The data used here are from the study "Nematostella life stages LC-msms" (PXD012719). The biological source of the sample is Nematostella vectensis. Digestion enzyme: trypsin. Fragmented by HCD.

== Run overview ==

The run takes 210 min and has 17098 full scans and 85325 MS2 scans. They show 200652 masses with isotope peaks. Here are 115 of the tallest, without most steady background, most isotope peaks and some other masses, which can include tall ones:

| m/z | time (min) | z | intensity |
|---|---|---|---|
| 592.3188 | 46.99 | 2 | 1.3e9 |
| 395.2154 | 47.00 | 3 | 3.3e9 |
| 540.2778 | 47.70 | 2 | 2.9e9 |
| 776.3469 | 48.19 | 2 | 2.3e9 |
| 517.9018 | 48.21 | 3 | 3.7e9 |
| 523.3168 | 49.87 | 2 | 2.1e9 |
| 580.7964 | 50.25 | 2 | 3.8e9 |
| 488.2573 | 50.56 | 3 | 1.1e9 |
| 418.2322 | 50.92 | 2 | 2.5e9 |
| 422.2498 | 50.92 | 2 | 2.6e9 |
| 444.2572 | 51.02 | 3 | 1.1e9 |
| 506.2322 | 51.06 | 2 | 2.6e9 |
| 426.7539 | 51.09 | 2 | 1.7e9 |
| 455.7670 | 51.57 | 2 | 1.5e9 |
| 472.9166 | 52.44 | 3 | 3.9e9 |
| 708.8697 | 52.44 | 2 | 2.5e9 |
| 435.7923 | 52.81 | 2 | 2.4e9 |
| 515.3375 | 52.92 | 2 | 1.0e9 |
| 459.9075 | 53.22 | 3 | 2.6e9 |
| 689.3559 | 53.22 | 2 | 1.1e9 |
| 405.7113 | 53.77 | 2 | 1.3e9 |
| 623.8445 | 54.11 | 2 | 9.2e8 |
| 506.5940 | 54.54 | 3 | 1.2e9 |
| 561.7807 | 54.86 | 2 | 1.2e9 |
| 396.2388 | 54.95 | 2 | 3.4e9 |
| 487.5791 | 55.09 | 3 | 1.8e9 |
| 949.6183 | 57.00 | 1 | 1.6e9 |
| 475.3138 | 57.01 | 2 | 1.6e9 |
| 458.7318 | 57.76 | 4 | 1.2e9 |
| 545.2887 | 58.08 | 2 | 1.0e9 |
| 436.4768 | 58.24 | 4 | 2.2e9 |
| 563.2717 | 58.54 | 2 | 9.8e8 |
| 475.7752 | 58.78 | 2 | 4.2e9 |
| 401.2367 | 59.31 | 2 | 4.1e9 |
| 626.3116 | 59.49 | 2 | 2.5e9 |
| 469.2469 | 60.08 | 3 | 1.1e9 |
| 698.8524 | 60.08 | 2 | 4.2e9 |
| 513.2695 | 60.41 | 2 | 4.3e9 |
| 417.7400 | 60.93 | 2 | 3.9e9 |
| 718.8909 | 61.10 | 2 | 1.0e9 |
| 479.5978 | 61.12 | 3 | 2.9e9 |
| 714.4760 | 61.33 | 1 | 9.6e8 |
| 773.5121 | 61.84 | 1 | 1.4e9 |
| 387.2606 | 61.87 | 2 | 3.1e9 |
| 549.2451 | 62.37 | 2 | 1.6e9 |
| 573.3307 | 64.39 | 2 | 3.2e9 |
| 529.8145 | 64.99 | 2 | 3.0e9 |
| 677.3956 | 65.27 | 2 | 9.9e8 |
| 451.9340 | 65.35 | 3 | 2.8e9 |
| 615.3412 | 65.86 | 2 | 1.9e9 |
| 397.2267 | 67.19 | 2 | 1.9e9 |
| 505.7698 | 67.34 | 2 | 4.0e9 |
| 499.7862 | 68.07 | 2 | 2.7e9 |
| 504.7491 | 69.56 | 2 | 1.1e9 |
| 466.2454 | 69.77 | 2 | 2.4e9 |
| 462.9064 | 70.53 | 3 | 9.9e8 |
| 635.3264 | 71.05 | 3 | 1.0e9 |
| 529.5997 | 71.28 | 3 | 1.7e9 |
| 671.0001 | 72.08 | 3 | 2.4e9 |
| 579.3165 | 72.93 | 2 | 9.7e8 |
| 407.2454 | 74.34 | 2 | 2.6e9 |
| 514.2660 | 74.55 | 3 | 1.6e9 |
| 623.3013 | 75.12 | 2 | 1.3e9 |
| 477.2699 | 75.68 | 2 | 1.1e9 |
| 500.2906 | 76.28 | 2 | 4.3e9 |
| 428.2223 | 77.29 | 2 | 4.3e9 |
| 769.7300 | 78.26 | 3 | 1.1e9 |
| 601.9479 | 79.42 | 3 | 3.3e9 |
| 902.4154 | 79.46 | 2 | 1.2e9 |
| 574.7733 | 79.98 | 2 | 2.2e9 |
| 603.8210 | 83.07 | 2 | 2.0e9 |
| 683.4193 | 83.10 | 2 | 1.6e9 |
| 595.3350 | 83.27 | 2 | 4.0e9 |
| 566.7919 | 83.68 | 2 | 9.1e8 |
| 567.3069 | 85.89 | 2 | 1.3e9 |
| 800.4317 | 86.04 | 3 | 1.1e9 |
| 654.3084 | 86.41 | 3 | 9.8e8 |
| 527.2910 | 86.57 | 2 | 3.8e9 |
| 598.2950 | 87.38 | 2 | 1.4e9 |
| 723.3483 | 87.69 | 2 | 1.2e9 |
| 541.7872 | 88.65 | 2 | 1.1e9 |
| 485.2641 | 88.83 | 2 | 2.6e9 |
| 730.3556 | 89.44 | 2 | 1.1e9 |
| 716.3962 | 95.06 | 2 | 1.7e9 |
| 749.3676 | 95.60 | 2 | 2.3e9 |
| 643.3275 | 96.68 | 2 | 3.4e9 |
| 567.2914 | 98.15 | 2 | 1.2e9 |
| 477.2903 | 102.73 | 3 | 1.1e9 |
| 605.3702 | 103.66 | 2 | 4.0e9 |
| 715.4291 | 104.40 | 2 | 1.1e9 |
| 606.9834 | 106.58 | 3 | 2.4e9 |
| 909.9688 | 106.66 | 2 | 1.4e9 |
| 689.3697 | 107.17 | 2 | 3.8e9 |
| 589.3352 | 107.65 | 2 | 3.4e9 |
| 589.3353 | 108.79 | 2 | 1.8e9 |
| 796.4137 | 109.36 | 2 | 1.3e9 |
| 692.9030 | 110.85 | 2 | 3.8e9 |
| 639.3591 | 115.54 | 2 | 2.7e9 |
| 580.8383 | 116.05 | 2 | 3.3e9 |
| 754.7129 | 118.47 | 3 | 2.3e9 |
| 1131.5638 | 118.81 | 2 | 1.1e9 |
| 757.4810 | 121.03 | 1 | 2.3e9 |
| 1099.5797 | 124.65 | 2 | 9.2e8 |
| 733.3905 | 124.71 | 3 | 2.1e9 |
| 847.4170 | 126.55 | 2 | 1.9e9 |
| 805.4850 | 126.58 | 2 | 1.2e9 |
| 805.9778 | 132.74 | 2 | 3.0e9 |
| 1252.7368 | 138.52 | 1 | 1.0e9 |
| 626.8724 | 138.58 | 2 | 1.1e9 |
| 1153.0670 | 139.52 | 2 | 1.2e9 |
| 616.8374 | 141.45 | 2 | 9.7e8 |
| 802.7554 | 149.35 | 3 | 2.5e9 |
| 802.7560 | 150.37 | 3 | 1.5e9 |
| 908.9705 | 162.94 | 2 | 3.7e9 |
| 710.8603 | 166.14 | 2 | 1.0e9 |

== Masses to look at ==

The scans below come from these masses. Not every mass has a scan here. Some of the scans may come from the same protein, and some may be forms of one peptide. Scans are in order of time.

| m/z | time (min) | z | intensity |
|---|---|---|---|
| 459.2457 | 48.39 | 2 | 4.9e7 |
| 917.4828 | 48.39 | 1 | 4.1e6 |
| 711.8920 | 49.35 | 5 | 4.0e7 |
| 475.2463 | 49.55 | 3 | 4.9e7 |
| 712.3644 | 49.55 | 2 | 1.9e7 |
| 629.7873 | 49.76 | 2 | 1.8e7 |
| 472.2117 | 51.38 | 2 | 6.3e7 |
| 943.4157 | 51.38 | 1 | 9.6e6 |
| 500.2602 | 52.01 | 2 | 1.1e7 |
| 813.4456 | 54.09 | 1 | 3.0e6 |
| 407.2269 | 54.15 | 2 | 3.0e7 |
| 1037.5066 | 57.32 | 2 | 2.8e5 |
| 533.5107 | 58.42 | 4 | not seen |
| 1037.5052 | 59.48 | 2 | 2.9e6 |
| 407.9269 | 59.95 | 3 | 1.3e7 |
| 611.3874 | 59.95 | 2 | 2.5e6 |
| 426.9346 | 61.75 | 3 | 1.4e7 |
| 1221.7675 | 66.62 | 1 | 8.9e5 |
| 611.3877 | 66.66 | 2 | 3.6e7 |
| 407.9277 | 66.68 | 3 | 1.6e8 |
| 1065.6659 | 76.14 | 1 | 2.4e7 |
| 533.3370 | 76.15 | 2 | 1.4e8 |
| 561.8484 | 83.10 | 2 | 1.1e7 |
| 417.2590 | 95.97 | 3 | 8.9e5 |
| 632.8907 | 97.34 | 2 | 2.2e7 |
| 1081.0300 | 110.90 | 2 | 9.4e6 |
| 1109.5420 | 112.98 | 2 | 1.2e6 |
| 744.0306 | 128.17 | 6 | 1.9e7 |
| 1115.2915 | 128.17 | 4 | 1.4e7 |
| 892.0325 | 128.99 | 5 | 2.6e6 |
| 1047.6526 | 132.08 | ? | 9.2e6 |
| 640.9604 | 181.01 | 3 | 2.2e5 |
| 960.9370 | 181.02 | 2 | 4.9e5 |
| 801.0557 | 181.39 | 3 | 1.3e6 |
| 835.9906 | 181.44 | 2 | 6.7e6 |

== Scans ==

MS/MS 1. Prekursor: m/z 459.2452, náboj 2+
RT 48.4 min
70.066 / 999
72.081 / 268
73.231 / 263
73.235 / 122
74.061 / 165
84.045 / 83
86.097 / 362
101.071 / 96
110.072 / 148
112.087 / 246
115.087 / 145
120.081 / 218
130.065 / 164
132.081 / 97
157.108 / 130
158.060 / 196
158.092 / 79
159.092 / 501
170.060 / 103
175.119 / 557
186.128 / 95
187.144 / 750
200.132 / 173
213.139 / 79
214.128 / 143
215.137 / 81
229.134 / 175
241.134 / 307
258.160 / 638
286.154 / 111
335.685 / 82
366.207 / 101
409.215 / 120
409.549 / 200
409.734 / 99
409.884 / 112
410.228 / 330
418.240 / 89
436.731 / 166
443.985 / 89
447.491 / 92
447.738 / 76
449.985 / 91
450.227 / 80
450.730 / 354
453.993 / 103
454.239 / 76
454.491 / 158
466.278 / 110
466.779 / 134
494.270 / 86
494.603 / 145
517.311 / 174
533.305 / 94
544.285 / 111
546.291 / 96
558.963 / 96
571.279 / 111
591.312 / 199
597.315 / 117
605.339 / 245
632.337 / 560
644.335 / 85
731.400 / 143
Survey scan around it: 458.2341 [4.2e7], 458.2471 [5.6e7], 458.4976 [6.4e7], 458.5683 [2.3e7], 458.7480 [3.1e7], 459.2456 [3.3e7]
Peptide: WVDVKDR
Reliability: 98%
Also possible: none
Source protein: Uncharacterized protein (NEMVEDRAFT_v1g243058, A7S5T2)
Fragment ions:
imm(V)	72.081
imm(R-NH3)	112.087
y1-H2O	157.108
y1-NH3	158.092
imm(W)	159.092
y1	175.119
a2	258.160
b2	286.154
y6++	366.207
y3	418.240
precursor-NH3++	450.730
y4	517.311
y5	632.337
y6	731.400

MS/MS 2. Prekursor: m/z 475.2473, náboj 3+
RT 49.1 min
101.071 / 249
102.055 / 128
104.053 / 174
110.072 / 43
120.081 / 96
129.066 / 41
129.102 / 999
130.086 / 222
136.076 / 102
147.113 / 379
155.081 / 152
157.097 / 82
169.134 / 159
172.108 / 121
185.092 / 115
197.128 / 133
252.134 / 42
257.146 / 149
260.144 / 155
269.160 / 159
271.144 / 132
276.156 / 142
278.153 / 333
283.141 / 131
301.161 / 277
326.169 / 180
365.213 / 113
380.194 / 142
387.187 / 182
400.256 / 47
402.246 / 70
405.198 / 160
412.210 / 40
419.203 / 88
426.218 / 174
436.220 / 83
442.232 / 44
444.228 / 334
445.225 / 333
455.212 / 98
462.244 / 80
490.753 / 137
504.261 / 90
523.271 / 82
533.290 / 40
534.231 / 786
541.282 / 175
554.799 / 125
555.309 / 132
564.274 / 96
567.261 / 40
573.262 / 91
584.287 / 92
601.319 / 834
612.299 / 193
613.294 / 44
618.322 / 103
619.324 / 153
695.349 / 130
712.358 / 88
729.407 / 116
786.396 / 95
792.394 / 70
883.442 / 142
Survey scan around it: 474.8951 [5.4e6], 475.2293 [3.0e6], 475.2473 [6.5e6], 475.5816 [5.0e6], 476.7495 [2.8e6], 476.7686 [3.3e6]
Peptide: KMPSPPGQPVEEK
Reliability: 99%
Also possible: none
Source protein: a variant or close relative of Uncharacterized protein (NEMVEDRAFT_v1g243058, A7S5T2)
Fragment ions:
imm(Q)	101.071
imm(E)	102.055
imm(M)	104.053
y1-H2O	129.102
y1-NH3	130.086
y1	147.113
internal-PPG	252.134
b2	260.144
b5++	271.144
y2	276.156
internal-PGQ	283.141
y5++	301.161
internal-PVE	326.169
internal-PPGQ	380.194
y3-H2O	387.187
y3	405.198
b8++	412.210
b4-H2O	426.218
internal-PSPPG	436.220
y8++	442.232
b4	444.228
internal-PVEE	455.212
y9++	490.753
y4	504.261
b5-H2O	523.271
b5	541.282
internal-PSPPGQ	564.274
y5-NH3	584.287
y5	601.319
b7	695.349
y6-NH3	712.358
y7	786.396
y8	883.442

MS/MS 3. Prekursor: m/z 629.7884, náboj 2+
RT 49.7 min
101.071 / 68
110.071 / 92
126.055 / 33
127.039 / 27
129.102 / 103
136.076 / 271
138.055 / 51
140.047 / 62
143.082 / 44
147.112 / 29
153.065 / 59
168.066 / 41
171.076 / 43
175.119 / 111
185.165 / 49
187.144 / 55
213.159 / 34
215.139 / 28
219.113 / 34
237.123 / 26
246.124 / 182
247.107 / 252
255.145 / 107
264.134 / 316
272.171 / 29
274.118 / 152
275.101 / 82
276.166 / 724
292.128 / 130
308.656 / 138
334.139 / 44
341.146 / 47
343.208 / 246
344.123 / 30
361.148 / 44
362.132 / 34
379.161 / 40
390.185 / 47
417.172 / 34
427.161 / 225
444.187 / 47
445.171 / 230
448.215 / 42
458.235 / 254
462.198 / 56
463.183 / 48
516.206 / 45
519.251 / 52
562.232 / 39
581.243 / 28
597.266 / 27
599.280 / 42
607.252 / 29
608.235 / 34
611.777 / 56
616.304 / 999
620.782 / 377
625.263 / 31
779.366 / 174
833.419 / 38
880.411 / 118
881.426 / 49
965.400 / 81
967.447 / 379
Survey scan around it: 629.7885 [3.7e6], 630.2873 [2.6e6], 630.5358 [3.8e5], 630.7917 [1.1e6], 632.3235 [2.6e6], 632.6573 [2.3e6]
Peptide: QYSTYPAGDTR
Reliability: 99%
Also possible: none
Source protein: Uncharacterized protein (NEMVEDRAFT_v1g243058, A7S5T2)
Fragment ions:
a1	101.071
imm(Y)	136.076
y1	175.119
a2	264.134
b2-H2O	274.118
b2-NH3	275.101
y2	276.166
b2	292.128
y6++	308.656
internal-PAGD	341.146
b3-H2O	361.148
b3-NH3	362.132
b3	379.161
y7++	390.185
y4	448.215
b4-H2O	462.198
b4-NH3	463.183
y5	519.251
y6-NH3	599.280
y6	616.304
precursor-H2O++	620.782
b5-H2O	625.263
y7	779.366
y8	880.411
b9-H2O	965.400
y9	967.447

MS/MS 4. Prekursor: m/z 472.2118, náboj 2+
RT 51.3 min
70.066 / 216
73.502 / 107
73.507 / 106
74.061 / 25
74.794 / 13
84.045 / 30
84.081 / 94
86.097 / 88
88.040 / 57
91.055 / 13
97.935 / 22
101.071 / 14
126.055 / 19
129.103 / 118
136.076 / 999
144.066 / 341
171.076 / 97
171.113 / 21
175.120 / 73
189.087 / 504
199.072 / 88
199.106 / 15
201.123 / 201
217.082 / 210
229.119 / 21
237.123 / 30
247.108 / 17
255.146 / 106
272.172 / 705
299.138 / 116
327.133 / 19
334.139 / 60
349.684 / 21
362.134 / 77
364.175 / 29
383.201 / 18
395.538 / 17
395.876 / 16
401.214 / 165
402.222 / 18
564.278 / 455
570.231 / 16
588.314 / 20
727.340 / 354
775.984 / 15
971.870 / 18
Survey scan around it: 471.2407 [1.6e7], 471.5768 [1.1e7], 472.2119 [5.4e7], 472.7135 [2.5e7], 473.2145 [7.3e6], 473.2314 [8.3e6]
Peptide: DTYYEPR
Reliability: 99%
Also possible: none
Source protein: Uncharacterized protein (NEMVEDRAFT_v1g243058, A7S5T2)
Fragment ions:
imm(P)	70.066
imm(T)	74.061
imm(E-H2O)	84.045
a1	88.040
imm(Y)	136.076
y1	175.120
a2	189.087
b2-H2O	199.072
b2	217.082
y2-NH3	255.146
y2	272.172
internal-YY-CO	299.138
internal-YY	327.133
b3-H2O	362.134
y5++	364.175
y3-H2O	383.201
y3	401.214
y4	564.278
y5	727.340

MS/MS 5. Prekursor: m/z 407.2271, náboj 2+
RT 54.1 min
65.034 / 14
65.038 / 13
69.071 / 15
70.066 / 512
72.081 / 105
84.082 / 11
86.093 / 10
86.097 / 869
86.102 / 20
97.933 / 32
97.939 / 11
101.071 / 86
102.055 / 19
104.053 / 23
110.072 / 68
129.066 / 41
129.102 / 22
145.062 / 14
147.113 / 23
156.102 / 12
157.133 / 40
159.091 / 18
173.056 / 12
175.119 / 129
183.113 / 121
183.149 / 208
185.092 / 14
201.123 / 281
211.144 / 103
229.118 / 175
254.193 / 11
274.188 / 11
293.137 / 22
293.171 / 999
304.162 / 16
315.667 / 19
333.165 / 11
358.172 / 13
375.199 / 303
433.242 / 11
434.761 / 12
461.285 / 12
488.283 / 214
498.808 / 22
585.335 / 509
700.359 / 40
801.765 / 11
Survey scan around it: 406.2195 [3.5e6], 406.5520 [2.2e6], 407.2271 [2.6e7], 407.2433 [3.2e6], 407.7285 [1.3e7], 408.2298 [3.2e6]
Peptide: IDPLAER
Reliability: 99%
Also possible: none
Source protein: Uncharacterized protein (NEMVEDRAFT_v1g243058, A7S5T2)
Fragment ions:
imm(P)	70.066
imm(L/I)	86.097
imm(E)	102.055
y1	175.119
internal-PL-CO	183.149
a2	201.123
internal-PL	211.144
b2	229.118
y5++	293.171
y2	304.162
y3-NH3	358.172
y3	375.199
y4	488.283
y5	585.335
y6	700.359

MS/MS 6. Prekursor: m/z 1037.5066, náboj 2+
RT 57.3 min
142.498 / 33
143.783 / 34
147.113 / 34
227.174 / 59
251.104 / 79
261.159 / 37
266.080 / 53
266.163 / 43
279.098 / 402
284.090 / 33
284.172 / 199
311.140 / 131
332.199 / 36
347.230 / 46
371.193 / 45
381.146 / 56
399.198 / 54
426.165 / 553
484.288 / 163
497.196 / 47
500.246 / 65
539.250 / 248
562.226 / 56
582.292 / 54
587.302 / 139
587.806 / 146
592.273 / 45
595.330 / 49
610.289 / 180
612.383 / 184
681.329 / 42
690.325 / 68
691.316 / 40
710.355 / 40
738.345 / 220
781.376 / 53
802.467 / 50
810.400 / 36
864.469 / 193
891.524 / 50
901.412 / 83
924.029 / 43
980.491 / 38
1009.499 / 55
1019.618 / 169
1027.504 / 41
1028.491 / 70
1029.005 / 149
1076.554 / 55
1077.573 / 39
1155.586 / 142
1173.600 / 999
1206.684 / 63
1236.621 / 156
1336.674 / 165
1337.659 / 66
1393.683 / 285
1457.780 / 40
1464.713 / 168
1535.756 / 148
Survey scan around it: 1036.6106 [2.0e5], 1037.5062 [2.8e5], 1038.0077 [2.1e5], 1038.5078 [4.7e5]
Peptide: DYFLAAGYPPDHDKHTVK
Reliability: 99%
Also possible: none
Source protein: Uncharacterized protein (NEMVEDRAFT_v1g243058, A7S5T2)
Fragment ions:
y1	147.113
a2	251.104
internal-FL	261.159
internal-KH	266.163
b2	279.098
internal-YF	311.140
internal-FLA	332.199
y3	347.230
b3	426.165
y4	484.288
b4	539.250
internal-PPDHD	562.226
a5	582.292
y10++	587.302
y10++ 13C	587.806
b5-H2O	592.273
b5	610.289
y5	612.383
b6	681.329
internal-PPDHDK	690.325
a7	710.355
b7	738.345
y7	864.469
b8	901.412
precursor-H2O++	1028.491
precursor-NH3++	1029.005
y9	1076.554
y10-H2O	1155.586
y10	1173.600
y11	1336.674
y12	1393.683
y13	1464.713
y14	1535.756

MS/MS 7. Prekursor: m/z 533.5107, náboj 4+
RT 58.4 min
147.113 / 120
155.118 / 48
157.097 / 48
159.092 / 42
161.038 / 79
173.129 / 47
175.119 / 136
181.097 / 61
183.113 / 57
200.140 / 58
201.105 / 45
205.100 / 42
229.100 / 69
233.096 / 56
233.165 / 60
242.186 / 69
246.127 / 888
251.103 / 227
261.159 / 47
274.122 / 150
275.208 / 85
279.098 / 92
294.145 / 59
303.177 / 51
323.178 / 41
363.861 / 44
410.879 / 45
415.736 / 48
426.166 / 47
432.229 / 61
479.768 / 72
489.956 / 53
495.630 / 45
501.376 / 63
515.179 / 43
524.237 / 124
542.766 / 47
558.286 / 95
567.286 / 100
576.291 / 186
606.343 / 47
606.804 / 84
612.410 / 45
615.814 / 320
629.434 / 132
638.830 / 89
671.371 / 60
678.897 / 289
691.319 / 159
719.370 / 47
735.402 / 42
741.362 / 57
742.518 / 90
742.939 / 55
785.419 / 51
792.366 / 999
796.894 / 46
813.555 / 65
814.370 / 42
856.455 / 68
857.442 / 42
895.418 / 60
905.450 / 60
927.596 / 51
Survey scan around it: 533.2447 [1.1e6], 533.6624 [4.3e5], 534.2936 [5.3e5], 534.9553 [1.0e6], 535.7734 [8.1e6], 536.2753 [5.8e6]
Peptide: DYFLAAGYPPDHDKH(cam)TVK
Reliability: 15%
Also possible: DYFLAAGYPPDH(cam)DKHTVK (10%); DYFLAAGYPPDHDK(cam)HTVK (10%)
The doubt is over which residue is modified.
Source protein: Uncharacterized protein (NEMVEDRAFT_v1g243058, A7S5T2), if the peptide is right
Fragment ions for the leading candidate:
y1	147.113
a2	251.103
b2	279.098
y10+++	410.879
b3	426.166
y9-H2O++	558.286
y9++	567.286
y10-H2O++	606.804
y10++	615.814
y14++	796.894

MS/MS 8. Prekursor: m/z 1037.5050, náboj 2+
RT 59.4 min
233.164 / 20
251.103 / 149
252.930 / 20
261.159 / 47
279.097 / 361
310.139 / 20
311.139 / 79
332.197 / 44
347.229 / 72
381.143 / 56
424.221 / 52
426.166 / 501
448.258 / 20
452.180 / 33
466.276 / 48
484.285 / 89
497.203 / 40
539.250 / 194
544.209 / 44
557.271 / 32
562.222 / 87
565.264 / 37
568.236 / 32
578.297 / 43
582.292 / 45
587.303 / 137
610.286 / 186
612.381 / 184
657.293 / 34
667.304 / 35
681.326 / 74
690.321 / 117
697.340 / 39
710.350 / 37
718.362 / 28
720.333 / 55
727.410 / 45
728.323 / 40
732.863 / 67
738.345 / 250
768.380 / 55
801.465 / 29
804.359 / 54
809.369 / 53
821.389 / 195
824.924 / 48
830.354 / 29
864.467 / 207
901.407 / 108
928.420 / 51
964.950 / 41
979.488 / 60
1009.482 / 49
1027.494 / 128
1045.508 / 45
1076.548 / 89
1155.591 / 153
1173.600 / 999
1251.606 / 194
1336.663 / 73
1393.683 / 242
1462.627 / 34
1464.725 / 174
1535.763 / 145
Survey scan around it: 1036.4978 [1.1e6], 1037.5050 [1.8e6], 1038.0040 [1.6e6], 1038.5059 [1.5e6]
The same precursor as scan 6, but 2 min later. Shared peaks include scan 6's y7, y9, y10, y10++, y11, y12, y13 and y14.
Peptide: DYFLAAGYPPDHDKHTVK
Reliability: 99%
Also possible: none
Source protein: Uncharacterized protein (NEMVEDRAFT_v1g243058, A7S5T2)
Fragment ions:
internal-FL-CO	233.164
a2	251.103
internal-FL	261.159
b2	279.097
internal-PPD	310.139
internal-YF	311.139
internal-FLA	332.197
y3	347.229
internal-YFL	424.221
b3	426.166
y4-H2O	466.276
y4	484.285
b4	539.250
internal-PPDHD	562.222
y10-H2O++	578.297
a5	582.292
y10++	587.303
b5	610.286
y5	612.381
b6	681.326
internal-PPDHDK	690.321
y12++	697.340
a7	710.350
b7-H2O	720.333
y6	727.410
y13++	732.863
b7	738.345
y14++	768.380
y15++	824.924
y7	864.467
b8	901.407
y8	979.488
y9	1076.548
y10-H2O	1155.591
y10	1173.600
y11	1336.663
y12	1393.683
b13	1462.627
y13	1464.725
y14	1535.763

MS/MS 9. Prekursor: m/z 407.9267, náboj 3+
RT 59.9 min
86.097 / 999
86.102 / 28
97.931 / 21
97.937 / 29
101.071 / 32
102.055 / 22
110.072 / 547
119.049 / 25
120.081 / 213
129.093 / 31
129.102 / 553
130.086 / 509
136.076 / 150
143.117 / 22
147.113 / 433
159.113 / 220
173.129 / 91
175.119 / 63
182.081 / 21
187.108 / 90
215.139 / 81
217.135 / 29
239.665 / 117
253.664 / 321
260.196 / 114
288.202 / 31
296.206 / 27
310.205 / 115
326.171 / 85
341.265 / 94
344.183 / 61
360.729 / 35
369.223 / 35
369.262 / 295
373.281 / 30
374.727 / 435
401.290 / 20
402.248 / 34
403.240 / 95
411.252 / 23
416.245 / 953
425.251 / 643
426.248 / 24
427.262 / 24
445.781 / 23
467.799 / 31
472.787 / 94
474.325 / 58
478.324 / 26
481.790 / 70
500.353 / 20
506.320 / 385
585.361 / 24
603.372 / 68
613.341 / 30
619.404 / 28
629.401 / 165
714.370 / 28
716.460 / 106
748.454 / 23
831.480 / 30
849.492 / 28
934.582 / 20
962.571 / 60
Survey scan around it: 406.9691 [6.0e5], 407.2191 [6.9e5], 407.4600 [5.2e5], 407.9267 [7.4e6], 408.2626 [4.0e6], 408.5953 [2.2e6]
Peptide: RVIHLETLLK
Reliability: 99%
Also possible: none
Source protein: Uncharacterized protein (NEMVEDRAFT_v1g243058, A7S5T2)
Fragment ions:
imm(L/I)	86.097
imm(E)	102.055
imm(H)	110.072
b2-NH3++	120.081
y1-H2O	129.102
y1-NH3	130.086
y1	147.113
internal-TL	215.139
b4++	253.664
y2	260.196
b5++	310.205
internal-LET-H2O	326.171
a3	341.265
internal-LET	344.183
b3	369.262
y3	373.281
b6++	374.727
precursor-NH3+++	402.248
b7-H2O++	416.245
b7++	425.251
y7++	427.262
b8-H2O++	472.787
y4	474.325
a4	478.324
b8++	481.790
b4	506.320
y5-H2O	585.361
y5	603.372
b5	619.404
y6	716.460
b6	748.454
b7-H2O	831.480
b7	849.492
a8	934.582
b8	962.571

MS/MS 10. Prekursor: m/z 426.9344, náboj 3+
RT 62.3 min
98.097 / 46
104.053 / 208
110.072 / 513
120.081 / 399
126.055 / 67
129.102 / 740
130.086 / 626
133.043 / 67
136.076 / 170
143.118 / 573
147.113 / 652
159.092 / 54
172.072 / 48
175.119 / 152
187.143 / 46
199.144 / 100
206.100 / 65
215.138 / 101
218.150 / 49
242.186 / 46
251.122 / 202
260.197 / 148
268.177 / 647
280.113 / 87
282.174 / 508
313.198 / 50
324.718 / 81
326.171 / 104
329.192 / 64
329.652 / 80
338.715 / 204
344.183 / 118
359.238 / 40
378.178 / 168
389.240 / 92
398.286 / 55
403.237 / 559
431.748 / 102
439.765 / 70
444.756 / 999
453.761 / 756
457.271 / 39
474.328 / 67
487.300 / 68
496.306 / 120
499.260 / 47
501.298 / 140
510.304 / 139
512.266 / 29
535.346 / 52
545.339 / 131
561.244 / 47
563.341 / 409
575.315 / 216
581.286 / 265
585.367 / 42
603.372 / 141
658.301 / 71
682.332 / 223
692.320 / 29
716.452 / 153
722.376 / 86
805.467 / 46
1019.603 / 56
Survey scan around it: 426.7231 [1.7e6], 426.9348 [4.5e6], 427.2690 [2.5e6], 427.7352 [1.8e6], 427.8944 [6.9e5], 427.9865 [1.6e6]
Relative to scan 9, this peptide measures about 57.02 Da heavier. The peaks in common include that scan's y1, y2, y4, y5 and y6. Moved by the same mass, divided by the ion's charge: that scan's b4 to 563.341 (b5 here), b4++ to 282.174 (b5++ here), b5++ to 338.715 (b6++ here), b6 to 805.467 (b7 here), b6++ to 403.237 (b7++ here).
Peptide: GRVIHLETLLK
Reliability: 99%
Also possible: none
Source protein: Uncharacterized protein (NEMVEDRAFT_v1g243058, A7S5T2)
Fragment ions:
imm(H)	110.072
y1-H2O	129.102
y1-NH3	130.086
y1	147.113
y3++	187.143
internal-TL	215.138
y2-H2O	242.186
y2	260.197
b5++	282.174
b3	313.198
internal-LET-H2O	326.171
b6++	338.715
internal-LET	344.183
b7++	403.237
b8-H2O++	444.756
b8++	453.761
y4	474.328
b9-H2O++	501.298
b9++	510.304
a5	535.346
b5	563.341
y5	603.372
y6	716.452
b7	805.467
b9	1019.603

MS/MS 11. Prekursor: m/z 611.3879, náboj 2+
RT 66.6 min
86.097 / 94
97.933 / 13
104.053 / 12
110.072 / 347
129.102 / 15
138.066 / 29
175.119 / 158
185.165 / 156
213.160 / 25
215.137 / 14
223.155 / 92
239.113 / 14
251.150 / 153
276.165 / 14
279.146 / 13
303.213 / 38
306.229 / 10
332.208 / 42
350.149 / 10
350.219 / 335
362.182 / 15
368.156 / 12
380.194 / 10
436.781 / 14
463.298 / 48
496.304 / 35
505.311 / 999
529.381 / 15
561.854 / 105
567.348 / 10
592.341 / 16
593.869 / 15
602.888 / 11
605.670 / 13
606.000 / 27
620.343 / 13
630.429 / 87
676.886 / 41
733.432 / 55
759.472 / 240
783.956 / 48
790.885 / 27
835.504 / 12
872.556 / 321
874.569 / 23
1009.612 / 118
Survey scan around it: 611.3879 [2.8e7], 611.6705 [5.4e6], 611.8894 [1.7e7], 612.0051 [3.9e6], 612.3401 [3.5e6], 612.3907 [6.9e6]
Peptide: VIHLETLLKR
Reliability: 99%
Also possible: none
Source protein: Uncharacterized protein (NEMVEDRAFT_v1g243058, A7S5T2)
Fragment ions:
imm(L/I)	86.097
imm(H)	110.072
y1	175.119
a2	185.165
b2	213.160
internal-TL	215.137
internal-IH-CO	223.155
internal-IH	251.150
y2	303.213
b3-H2O	332.208
b3	350.219
internal-HLE-H2O	362.182
internal-HLE	380.194
y7++	436.781
b4	463.298
y8-H2O++	496.304
y8++	505.311
y4	529.381
y9++	561.854
b5	592.341
y5	630.429
y6	759.472
y7	872.556
y8	1009.612

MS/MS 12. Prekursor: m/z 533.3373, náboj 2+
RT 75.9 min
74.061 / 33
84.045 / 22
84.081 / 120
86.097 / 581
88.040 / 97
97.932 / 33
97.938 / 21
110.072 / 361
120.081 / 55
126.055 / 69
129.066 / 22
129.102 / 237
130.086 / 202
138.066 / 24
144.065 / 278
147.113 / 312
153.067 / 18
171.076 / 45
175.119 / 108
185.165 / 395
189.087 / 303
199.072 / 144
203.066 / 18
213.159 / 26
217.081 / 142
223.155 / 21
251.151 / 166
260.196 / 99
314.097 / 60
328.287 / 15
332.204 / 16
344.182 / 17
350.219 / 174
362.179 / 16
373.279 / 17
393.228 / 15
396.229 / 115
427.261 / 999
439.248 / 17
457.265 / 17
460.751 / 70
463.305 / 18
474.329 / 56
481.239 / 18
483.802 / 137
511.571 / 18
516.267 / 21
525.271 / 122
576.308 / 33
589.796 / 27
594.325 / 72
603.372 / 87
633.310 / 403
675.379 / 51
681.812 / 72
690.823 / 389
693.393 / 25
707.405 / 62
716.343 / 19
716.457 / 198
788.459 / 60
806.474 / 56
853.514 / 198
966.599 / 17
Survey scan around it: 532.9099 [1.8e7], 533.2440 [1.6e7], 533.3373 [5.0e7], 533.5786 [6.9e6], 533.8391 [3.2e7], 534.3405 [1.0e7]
Relative to scan 9, the neutral mass is about 156.10 Da lighter. Shared peaks include scan 9's y1, y2, y3, y4, y5, y6 and y7++. Shifted by that mass: scan 9's b3 to 213.159 (b2 here), b4 to 350.219 (b3 here), b5 to 463.305 (b4 here), b7 to 693.393 (b6 here), b8 to 806.474 (b7 here).
Peptide: VIHLETLLK
Reliability: 99%
Also possible: none
Source protein: Uncharacterized protein (NEMVEDRAFT_v1g243058, A7S5T2)
Fragment ions:
imm(T)	74.061
imm(E-H2O)	84.045
imm(K-NH3)	84.081
imm(L/I)	86.097
imm(H)	110.072
y1-H2O	129.102
y1-NH3	130.086
y1	147.113
a2	185.165
b2	213.159
internal-IH-CO	223.155
internal-IH	251.151
y2	260.196
b3-H2O	332.204
internal-LET	344.182
b3	350.219
y3	373.279
y7++	427.261
internal-LETL	457.265
b4	463.305
y4	474.329
internal-HLET	481.239
y8++	483.802
y5	603.372
b6-H2O	675.379
b6	693.393
y6	716.457
b7	806.474
y7	853.514
y8	966.599

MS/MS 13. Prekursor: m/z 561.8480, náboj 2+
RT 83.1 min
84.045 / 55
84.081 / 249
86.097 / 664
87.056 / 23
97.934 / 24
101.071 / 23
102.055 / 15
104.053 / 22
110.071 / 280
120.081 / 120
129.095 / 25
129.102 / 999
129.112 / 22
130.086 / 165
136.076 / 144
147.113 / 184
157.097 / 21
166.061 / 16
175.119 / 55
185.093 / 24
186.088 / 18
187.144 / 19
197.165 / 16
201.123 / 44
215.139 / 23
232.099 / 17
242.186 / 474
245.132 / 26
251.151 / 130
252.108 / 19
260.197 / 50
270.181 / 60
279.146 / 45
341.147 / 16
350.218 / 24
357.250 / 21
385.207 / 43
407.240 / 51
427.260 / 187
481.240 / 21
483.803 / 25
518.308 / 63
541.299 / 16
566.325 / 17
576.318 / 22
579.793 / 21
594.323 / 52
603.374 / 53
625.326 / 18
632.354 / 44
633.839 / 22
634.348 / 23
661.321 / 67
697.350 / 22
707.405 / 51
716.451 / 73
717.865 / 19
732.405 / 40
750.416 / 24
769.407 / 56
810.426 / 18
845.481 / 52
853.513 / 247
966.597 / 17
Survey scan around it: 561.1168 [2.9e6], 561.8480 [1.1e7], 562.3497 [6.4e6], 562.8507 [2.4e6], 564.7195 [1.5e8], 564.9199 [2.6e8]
Relative to scan 12, this peptide measures about 57.02 Da heavier. Shared peaks include scan 12's y1, y2, y5, y6, y7, y7++, y8 and y8++. Moved by the same mass: that scan's b2 to 270.181, b3 to 407.240, b6 to 750.416.
Peptide: (cam)-VIHLETLLK
Reliability: 90%
Also possible: none
Source protein: Uncharacterized protein (NEMVEDRAFT_v1g243058, A7S5T2)
Fragment ions:
imm(E-H2O)	84.045
imm(K-NH3)	84.081
imm(L/I)	86.097
imm(E)	102.055
imm(H)	110.071
a1	129.102
y1-NH3	130.086
y1	147.113
b1	157.097
internal-TL-CO	187.144
internal-TL	215.139
a2	242.186
internal-IH	251.151
y2	260.197
b2	270.181
y6-NH3++	350.218
b3	407.240
y7++	427.260
internal-HLET	481.240
y8++	483.803
y5	603.374
y6	716.451
b6-H2O	732.405
b6	750.416
b7-H2O	845.481
y7	853.513
y8	966.597

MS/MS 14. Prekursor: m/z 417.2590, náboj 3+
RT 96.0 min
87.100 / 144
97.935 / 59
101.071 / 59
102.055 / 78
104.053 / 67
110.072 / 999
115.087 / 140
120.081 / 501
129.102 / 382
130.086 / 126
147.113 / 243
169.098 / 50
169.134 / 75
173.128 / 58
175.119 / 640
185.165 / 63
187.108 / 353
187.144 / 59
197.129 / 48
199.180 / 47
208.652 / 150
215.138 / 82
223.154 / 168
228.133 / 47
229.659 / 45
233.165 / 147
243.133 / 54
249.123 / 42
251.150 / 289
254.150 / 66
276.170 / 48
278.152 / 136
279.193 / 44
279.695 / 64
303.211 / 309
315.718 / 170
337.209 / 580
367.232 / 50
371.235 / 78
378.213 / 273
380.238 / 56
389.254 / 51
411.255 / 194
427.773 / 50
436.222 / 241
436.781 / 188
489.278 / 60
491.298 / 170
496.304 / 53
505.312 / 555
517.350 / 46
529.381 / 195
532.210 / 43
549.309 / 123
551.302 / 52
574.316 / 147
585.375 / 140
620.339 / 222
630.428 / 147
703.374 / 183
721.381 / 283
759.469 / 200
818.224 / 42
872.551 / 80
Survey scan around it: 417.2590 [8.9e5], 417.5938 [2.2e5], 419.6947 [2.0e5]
Compared with scan 11, this peptide measures about 27.99 Da heavier. The peaks in common include scan 11's y1, y2, y4, y5, y6, y7, y7++ and y8++. Moved by the same mass: that scan's b3 to 378.213, b4 to 491.298, b5 to 620.339.
Peptide: (fo)-VIHLETLLKR
Reliability: 80%
Also possible: none
Source protein: Uncharacterized protein (NEMVEDRAFT_v1g243058, A7S5T2), if the peptide is right
Fragment ions:
imm(E)	102.055
imm(H)	110.072
y1	175.119
internal-TL-CO	187.144
internal-TL-H2O	197.129
y3++	208.652
internal-TL	215.138
internal-IH-CO	223.154
internal-LE	243.133
internal-IH	251.150
y2	303.211
y5++	315.718
y8+++	337.209
y6-H2O++	371.235
b3	378.213
y6++	380.238
precursor-H2O+++	411.255
y7-H2O++	427.773
y7++	436.781
b4	491.298
y8-H2O++	496.304
y8++	505.312
y4	529.381
b5	620.339
y5	630.428
b6-H2O	703.374
b6	721.381
y6	759.469
y7	872.551

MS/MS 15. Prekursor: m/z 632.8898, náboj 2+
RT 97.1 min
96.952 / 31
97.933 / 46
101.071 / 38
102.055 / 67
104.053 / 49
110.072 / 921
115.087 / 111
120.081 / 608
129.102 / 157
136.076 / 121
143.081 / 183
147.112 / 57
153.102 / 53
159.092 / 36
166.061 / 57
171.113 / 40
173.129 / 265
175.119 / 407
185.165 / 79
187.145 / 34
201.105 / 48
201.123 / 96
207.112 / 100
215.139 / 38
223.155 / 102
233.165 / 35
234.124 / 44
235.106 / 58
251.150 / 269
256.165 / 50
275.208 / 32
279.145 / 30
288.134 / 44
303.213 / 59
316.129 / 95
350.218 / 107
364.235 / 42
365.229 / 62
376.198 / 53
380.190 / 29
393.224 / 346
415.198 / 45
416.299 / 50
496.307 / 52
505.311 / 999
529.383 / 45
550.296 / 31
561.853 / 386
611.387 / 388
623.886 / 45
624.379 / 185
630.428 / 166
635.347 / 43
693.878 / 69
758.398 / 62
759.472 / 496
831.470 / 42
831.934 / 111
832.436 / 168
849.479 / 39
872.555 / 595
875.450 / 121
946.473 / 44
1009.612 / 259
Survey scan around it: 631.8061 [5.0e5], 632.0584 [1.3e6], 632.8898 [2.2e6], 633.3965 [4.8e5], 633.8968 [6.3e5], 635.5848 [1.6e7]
Relative to scan 11, the neutral mass is about 43.00 Da heavier. Recurring here: that scan's y2, y4, y5, y6, y7, y8, y8++ and y9++. Moved by the same mass: that scan's b2 to 256.165, b3 to 393.224, b5 to 635.347.
Peptide: (carb)-VIHLETLLKR
Reliability: 85%
Also possible: none
Source protein: Uncharacterized protein (NEMVEDRAFT_v1g243058, A7S5T2)
Fragment ions:
imm(E)	102.055
imm(H)	110.072
a1	115.087
b1	143.081
y1	175.119
internal-TL-CO	187.145
internal-TL	215.139
internal-IH-CO	223.155
internal-IH	251.150
b2	256.165
y2	303.213
internal-IHL	364.235
a3	365.229
internal-HLE	380.190
b3	393.224
y3	416.299
y8-H2O++	496.307
y8++	505.311
y4	529.383
y9++	561.853
precursor-H2O++	623.886
precursor-NH3++	624.379
y5	630.428
b5	635.347
y6	759.472
b7-H2O	831.470
b7	849.479
y7	872.555
y8	1009.612

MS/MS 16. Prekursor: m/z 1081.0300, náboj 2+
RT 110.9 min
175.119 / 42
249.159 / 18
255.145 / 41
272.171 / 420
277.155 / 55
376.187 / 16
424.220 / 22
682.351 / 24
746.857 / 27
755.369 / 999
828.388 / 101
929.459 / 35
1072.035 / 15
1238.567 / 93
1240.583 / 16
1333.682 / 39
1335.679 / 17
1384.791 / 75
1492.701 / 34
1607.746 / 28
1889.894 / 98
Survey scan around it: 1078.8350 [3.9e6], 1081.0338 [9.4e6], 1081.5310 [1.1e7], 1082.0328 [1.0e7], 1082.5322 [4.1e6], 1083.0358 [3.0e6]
Peptide: YLFIDPLAERDTYYEPR
Reliability: 90%
Also possible: none
Source protein: Uncharacterized protein (NEMVEDRAFT_v1g243058, A7S5T2)
Fragment ions:
y1	175.119
a2	249.159
y2-NH3	255.145
y2	272.171
b2	277.155
internal-FID	376.187
b3	424.220
internal-PLAERD	682.351
y12-NH3++	746.857
y12++	755.369
y6	828.388
precursor-H2O++	1072.035
b11	1333.682
y12-NH3	1492.701
y13-NH3	1607.746
b15	1889.894

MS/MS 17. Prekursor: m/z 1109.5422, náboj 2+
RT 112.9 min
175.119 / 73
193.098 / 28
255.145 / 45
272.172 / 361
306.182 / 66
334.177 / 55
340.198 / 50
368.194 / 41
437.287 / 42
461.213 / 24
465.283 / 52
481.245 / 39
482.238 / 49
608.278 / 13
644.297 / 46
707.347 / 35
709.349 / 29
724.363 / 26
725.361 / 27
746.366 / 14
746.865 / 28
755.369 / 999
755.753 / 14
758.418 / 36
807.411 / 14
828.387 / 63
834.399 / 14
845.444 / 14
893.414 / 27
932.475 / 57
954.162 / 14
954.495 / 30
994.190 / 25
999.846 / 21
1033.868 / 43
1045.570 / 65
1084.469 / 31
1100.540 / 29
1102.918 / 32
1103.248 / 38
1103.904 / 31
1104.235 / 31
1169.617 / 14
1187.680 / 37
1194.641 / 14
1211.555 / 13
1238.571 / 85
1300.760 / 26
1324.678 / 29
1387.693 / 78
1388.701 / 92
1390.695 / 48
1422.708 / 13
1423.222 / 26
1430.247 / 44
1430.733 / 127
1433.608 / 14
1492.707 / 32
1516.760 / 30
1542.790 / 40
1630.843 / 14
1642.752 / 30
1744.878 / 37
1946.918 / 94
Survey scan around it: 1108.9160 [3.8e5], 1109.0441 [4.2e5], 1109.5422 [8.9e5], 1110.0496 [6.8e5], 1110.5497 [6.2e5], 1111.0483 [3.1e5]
Peptide: (cam)-YLFIDPLAERDTYYEPR
Reliability: 40%
Also possible: none
Source protein: Uncharacterized protein (NEMVEDRAFT_v1g243058, A7S5T2), if the peptide is right
Fragment ions:
y1	175.119
a1	193.098
y2-NH3	255.145
y2	272.172
a2	306.182
b2	334.177
b3	481.245
b5	709.349
y12-NH3++	746.865
y12++	755.369
y6	828.387
precursor-H2O++	1100.540
b11	1390.695
y12-NH3	1492.707
b15	1946.918

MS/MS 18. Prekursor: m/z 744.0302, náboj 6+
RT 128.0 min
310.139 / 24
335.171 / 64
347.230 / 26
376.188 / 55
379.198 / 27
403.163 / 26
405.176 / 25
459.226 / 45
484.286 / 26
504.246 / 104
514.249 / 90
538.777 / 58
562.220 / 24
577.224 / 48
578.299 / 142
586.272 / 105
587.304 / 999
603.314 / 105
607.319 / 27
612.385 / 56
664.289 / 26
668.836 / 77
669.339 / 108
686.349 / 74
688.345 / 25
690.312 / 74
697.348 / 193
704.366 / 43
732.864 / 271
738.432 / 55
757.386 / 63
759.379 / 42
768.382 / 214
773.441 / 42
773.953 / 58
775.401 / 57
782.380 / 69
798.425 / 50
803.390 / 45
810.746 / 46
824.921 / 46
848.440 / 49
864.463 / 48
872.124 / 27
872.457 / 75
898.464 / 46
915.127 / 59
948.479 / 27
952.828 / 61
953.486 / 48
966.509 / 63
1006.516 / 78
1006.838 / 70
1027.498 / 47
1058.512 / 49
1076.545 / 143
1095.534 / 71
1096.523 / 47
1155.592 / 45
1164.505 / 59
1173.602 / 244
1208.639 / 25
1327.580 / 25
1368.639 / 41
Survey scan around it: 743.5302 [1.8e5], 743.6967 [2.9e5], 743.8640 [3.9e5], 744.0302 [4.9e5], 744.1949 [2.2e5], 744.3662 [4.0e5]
Peptide: VQFEVTAC(cam)DNYLC(cam)LEALSLRDYFLAAGYPPDHDKHTVK isolated at M+3
Reliability: 98%
Also possible: none
Source protein: Uncharacterized protein (NEMVEDRAFT_v1g243058, A7S5T2)
Fragment ions:
internal-PPD	310.139
y3	347.230
internal-FEV	376.188
internal-C(cam)LE	403.163
internal-QFE	405.176
y4	484.286
b4	504.246
y9++	538.777
y10-H2O++	578.299
y10++	587.304
b5	603.314
y5	612.385
y11++	668.836
y11++ 13C	669.339
b6-H2O	686.349
y12-H2O++	688.345
y12++	697.348
b6	704.366
y13++	732.864
b7-H2O	757.386
y14-H2O++	759.379
y14++	768.382
b7	775.401
y21+++	810.746
y15++	824.921
y22+++	848.440
y7	864.463
y23+++	872.124
y23+++ 13C	872.457
y16++	898.464
y24+++	915.127
y25+++	952.828
y9	1076.545
y10-H2O	1155.592
b10	1164.505
y10	1173.602
b11	1327.580

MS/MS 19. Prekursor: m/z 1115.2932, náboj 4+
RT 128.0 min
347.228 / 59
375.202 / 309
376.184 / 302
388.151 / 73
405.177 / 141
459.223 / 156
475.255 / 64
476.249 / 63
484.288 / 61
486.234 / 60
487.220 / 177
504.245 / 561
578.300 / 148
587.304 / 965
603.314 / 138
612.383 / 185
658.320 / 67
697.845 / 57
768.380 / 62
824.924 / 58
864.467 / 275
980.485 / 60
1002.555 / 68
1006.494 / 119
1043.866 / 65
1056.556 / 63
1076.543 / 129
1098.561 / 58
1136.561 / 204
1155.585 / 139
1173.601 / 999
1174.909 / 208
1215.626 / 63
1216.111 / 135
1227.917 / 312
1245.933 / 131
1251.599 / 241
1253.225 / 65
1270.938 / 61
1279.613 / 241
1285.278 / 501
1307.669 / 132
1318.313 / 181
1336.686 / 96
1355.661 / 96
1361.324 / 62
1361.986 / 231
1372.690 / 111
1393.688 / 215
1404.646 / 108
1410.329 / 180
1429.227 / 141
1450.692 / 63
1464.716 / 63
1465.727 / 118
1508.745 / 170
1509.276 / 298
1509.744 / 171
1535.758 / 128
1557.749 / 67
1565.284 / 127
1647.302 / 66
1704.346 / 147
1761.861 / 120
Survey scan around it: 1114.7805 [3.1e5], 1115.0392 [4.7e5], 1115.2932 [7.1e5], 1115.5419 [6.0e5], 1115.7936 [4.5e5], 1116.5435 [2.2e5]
Peptide: VQFEVTAC(cam)DNYLC(cam)LEALSLRDYFLAAGYPPDHDKHTVK isolated at M+2
Reliability: 90%
Also possible: VQFEVTAC(cam)DN(deam)YLC(cam)LEALSLRDYFLAAGYPPDHDKHTVK isolated at M+1 (10%)
The 1 Da shift has two readings: isotope or deamidation.
Source protein: Uncharacterized protein (NEMVEDRAFT_v1g243058, A7S5T2)
Fragment ions for the leading candidate:
y3	347.228
b3	375.202
internal-FEV	376.184
internal-QFE	405.177
a4	476.249
y4	484.288
b4-H2O	486.234
b4-NH3	487.220
b4	504.245
y10-H2O++	578.300
y10++	587.304
b5	603.314
y5	612.383
y14++	768.380
y15++	824.924
y7	864.467
y27+++	1043.866
y9	1076.543
y10-H2O	1155.585
y10	1173.601
y31+++	1227.917
y32+++	1251.599
y33+++	1285.278
y23++	1307.669
y34+++	1318.313
y35+++	1361.324
y12	1393.688
b23++	1404.646
y36+++	1410.329
y13	1464.716
y13 13C	1465.727
y26++	1508.745
y14	1535.758
y27++	1565.284

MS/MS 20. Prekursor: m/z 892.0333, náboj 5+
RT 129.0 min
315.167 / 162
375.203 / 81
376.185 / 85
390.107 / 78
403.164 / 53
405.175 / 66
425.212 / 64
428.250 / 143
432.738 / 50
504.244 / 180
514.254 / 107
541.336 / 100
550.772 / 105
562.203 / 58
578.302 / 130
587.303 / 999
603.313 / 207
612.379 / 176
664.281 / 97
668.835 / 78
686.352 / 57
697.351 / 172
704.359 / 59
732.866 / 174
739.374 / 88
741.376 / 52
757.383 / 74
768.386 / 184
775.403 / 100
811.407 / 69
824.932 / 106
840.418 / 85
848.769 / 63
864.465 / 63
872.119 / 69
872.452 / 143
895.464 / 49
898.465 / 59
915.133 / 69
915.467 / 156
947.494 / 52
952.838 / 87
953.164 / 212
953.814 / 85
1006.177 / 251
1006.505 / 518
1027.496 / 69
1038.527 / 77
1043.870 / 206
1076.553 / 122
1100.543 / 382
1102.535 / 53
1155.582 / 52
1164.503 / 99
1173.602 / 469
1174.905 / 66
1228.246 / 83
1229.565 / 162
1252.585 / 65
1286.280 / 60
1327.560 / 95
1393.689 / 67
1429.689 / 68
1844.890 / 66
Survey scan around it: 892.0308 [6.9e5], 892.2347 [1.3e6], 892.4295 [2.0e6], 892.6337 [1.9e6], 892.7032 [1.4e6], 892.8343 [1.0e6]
Against scan 6, the neutral mass is about 2382.13 Da heavier. The peaks in common include that scan's y5, y7, y9, y10, y10++ and y12.
Peptide: VQFEVTAC(cam)DNYLC(cam)LEALSLRDYFLAAGYPPDHDKHTVK
Reliability: 99%
Also possible: none
Source protein: Uncharacterized protein (NEMVEDRAFT_v1g243058, A7S5T2)
Fragment ions:
b3	375.203
internal-FEV	376.185
internal-C(cam)DN	390.107
internal-C(cam)LE	403.164
internal-QFE	405.175
y7++	432.738
b4	504.244
y10-H2O++	578.302
y10++	587.303
b5	603.313
y5	612.379
y11++	668.835
b6-H2O	686.352
y12++	697.351
b6	704.359
y13++	732.866
b7-H2O	757.383
y14++	768.386
b7	775.403
y15++	824.932
y7	864.465
y23+++	872.119
y23+++ 13C	872.452
y16++	898.465
y24+++	915.133
y24+++ 13C	915.467
y25+++	952.838
y25+++ 13C	953.164
y26+++	1006.177
y26+++ 13C	1006.505
y27+++	1043.870
y9	1076.553
y10-H2O	1155.582
b10	1164.503
y10	1173.602
b11	1327.560
y12	1393.689

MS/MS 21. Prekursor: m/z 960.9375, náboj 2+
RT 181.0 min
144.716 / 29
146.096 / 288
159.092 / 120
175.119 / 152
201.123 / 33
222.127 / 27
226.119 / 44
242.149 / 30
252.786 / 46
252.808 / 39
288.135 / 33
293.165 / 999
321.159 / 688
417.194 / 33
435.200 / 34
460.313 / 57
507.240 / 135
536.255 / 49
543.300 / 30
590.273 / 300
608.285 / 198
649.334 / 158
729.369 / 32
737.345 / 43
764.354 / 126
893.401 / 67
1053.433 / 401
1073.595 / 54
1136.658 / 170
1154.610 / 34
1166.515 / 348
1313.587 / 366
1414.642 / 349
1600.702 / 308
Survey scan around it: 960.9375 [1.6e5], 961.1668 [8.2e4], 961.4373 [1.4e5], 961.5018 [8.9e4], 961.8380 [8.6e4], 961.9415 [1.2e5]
Peptide: (+26)-FFWTFLC(cam)EDLTMER
Reliability: 85%
Also possible: none
Source protein: Uncharacterized protein (NEMVEDRAFT_v1g243058, A7S5T2)
Fragment ions:
a1	146.096
imm(W)	159.092
y1	175.119
internal-WT	288.135
a2	293.165
b2	321.159
y3-H2O	417.194
y3	435.200
b3	507.240
y4	536.255
b4-H2O	590.273
b4	608.285
y5	649.334
b5-H2O	737.345
y6	764.354
y7	893.401
y8	1053.433
y9	1166.515
y10	1313.587
y11	1414.642
y12	1600.702

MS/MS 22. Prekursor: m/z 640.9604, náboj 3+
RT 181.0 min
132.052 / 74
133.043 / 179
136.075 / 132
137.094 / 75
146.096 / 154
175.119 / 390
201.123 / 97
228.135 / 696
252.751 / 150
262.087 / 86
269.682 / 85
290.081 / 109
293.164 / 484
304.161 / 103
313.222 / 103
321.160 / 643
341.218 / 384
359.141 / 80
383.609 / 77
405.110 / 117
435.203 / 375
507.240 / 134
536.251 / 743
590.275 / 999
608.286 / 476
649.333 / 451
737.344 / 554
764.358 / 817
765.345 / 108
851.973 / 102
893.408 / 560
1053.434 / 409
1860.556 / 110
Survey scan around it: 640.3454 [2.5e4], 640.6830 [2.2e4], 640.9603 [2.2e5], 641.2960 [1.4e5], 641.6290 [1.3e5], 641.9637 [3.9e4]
The same neutral mass as scan 21, at another charge and at about the same time. Recurring here: scan 21's b4, y1, y3, y4, y5, y6, y7 and y8.
Peptide: (+26)-FFWTFLC(cam)EDLTMER
Reliability: 90%
Also possible: none
Source protein: Uncharacterized protein (NEMVEDRAFT_v1g243058, A7S5T2)
Fragment ions:
imm(C(cam))	133.043
a1	146.096
y1	175.119
internal-C(cam)E-CO	262.087
internal-C(cam)E	290.081
a2	293.164
y2	304.161
b2	321.160
internal-C(cam)ED	405.110
y3	435.203
b3	507.240
y4	536.251
b4-H2O	590.275
b4	608.286
y5	649.333
b5-H2O	737.344
y6	764.358
y7	893.408
y8	1053.434

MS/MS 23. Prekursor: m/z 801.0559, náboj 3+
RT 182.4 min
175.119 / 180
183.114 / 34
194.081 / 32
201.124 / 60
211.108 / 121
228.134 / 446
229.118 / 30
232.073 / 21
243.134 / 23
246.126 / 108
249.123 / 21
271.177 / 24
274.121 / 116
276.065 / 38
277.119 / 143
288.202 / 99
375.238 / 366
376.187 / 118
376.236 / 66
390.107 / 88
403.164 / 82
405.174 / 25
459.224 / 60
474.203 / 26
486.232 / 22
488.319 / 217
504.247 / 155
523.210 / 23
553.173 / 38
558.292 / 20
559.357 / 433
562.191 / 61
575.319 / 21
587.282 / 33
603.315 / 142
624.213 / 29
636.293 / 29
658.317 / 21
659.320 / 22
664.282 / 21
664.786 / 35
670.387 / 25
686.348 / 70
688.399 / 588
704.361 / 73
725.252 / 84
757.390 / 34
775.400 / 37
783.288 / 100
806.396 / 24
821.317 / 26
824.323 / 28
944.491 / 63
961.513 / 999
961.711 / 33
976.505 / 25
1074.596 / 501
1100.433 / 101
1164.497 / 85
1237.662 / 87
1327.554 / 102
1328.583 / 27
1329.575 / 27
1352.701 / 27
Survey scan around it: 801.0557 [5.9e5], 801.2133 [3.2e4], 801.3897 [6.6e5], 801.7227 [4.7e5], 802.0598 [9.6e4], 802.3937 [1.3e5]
Relative to scan 20, this peptide measures about 2054.98 Da lighter. The peaks in common include scan 20's b4, b5, b6, b7, b10 and b11.
Peptide: VQFEVTAC(cam)DNYLC(cam)LEALSLR
Reliability: 99%
Also possible: none
Source protein: Uncharacterized protein (NEMVEDRAFT_v1g243058, A7S5T2)
Fragment ions:
y1	175.119
internal-VT-H2O	183.114
internal-VT	201.124
b2-NH3	211.108
b2	228.134
internal-EV	229.118
internal-AC(cam)	232.073
internal-LE	243.134
internal-LC(cam)-CO	246.126
internal-FE-CO	249.123
y2-NH3	271.177
internal-LC(cam)	274.121
internal-C(cam)D	276.065
internal-FE	277.119
y2	288.202
y3	375.238
internal-FEV	376.187
internal-C(cam)DN	390.107
internal-C(cam)LE	403.164
internal-QFE	405.174
internal-C(cam)LEA	474.203
b4-H2O	486.232
y4	488.319
b4	504.247
internal-C(cam)DNY	553.173
y5	559.357
a5	575.319
b5	603.315
y6-H2O	670.387
b6-H2O	686.348
y6	688.399
b6	704.361
b7-H2O	757.390
b7	775.400
y8-NH3	944.491
y8	961.513
y9	1074.596
b10	1164.497
y10	1237.662
b11	1327.554

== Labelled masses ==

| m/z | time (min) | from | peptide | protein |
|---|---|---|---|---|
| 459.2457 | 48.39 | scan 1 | WVDVKDR | Uncharacterized protein (A7S5T2) |
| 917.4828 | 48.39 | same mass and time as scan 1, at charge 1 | WVDVKDR | Uncharacterized protein (A7S5T2) |
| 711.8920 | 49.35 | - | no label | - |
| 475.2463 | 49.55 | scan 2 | KMPSPPGQPVEEK | a variant or close relative of Uncharacterized protein (A7S5T2) |
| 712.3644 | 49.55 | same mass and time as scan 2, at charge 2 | KMPSPPGQPVEEK | a variant or close relative of Uncharacterized protein (A7S5T2) |
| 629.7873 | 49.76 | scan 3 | QYSTYPAGDTR | Uncharacterized protein (A7S5T2) |
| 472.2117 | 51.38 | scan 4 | DTYYEPR | Uncharacterized protein (A7S5T2) |
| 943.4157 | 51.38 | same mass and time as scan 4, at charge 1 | DTYYEPR | Uncharacterized protein (A7S5T2) |
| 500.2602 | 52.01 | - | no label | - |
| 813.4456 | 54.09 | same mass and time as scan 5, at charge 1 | IDPLAER | Uncharacterized protein (A7S5T2) |
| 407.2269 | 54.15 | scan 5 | IDPLAER | Uncharacterized protein (A7S5T2) |
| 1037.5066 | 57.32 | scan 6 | DYFLAAGYPPDHDKHTVK | Uncharacterized protein (A7S5T2) |
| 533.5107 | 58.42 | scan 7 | DYFLAAGYPPDHDKH(cam)TVK (only a guess) | Uncharacterized protein (A7S5T2), if the peptide is right |
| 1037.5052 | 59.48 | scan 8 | DYFLAAGYPPDHDKHTVK | Uncharacterized protein (A7S5T2) |
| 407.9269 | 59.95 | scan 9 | RVIHLETLLK | Uncharacterized protein (A7S5T2) |
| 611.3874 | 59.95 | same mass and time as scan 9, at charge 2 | RVIHLETLLK | Uncharacterized protein (A7S5T2) |
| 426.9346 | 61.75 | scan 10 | GRVIHLETLLK | Uncharacterized protein (A7S5T2) |
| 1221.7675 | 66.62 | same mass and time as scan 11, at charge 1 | VIHLETLLKR | Uncharacterized protein (A7S5T2) |
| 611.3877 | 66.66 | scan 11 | VIHLETLLKR | Uncharacterized protein (A7S5T2) |
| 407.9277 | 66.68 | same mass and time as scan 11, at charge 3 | VIHLETLLKR | Uncharacterized protein (A7S5T2) |
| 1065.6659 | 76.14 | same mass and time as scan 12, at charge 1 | VIHLETLLK | Uncharacterized protein (A7S5T2) |
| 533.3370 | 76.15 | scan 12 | VIHLETLLK | Uncharacterized protein (A7S5T2) |
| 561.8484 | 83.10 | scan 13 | (cam)-VIHLETLLK | Uncharacterized protein (A7S5T2) |
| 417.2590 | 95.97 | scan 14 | (fo)-VIHLETLLKR (uncertain) | Uncharacterized protein (A7S5T2), if the peptide is right |
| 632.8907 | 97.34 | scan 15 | (carb)-VIHLETLLKR | Uncharacterized protein (A7S5T2) |
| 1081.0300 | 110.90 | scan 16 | YLFIDPLAERDTYYEPR | Uncharacterized protein (A7S5T2) |
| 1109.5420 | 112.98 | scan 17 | (cam)-YLFIDPLAERDTYYEPR (only a guess) | Uncharacterized protein (A7S5T2), if the peptide is right |
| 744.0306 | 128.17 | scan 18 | VQFEVTAC(cam)DNYLC(cam)LEALSLRDYFLAAGYPPDHDKHTVK isolated at M+3 | Uncharacterized protein (A7S5T2) |
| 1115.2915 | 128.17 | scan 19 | VQFEVTAC(cam)DNYLC(cam)LEALSLRDYFLAAGYPPDHDKHTVK isolated at M+2 | Uncharacterized protein (A7S5T2) |
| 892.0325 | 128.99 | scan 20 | VQFEVTAC(cam)DNYLC(cam)LEALSLRDYFLAAGYPPDHDKHTVK | Uncharacterized protein (A7S5T2) |
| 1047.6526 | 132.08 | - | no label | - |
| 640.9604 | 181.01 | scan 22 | (+26)-FFWTFLC(cam)EDLTMER | Uncharacterized protein (A7S5T2) |
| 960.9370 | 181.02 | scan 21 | (+26)-FFWTFLC(cam)EDLTMER | Uncharacterized protein (A7S5T2) |
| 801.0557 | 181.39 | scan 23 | VQFEVTAC(cam)DNYLC(cam)LEALSLR | Uncharacterized protein (A7S5T2) |
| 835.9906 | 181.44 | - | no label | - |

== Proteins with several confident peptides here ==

- Scans 1, 2, 3, 4, 5, 6, 8, 9, 10, 11, 12, 13, 15, 16, 18, 19, 20, 21, 22 and 23: 14 peptides of Uncharacterized protein (NEMVEDRAFT_v1g243058, A7S5T2) or of its close relatives. Scans 7, 14 and 17 may belong here too.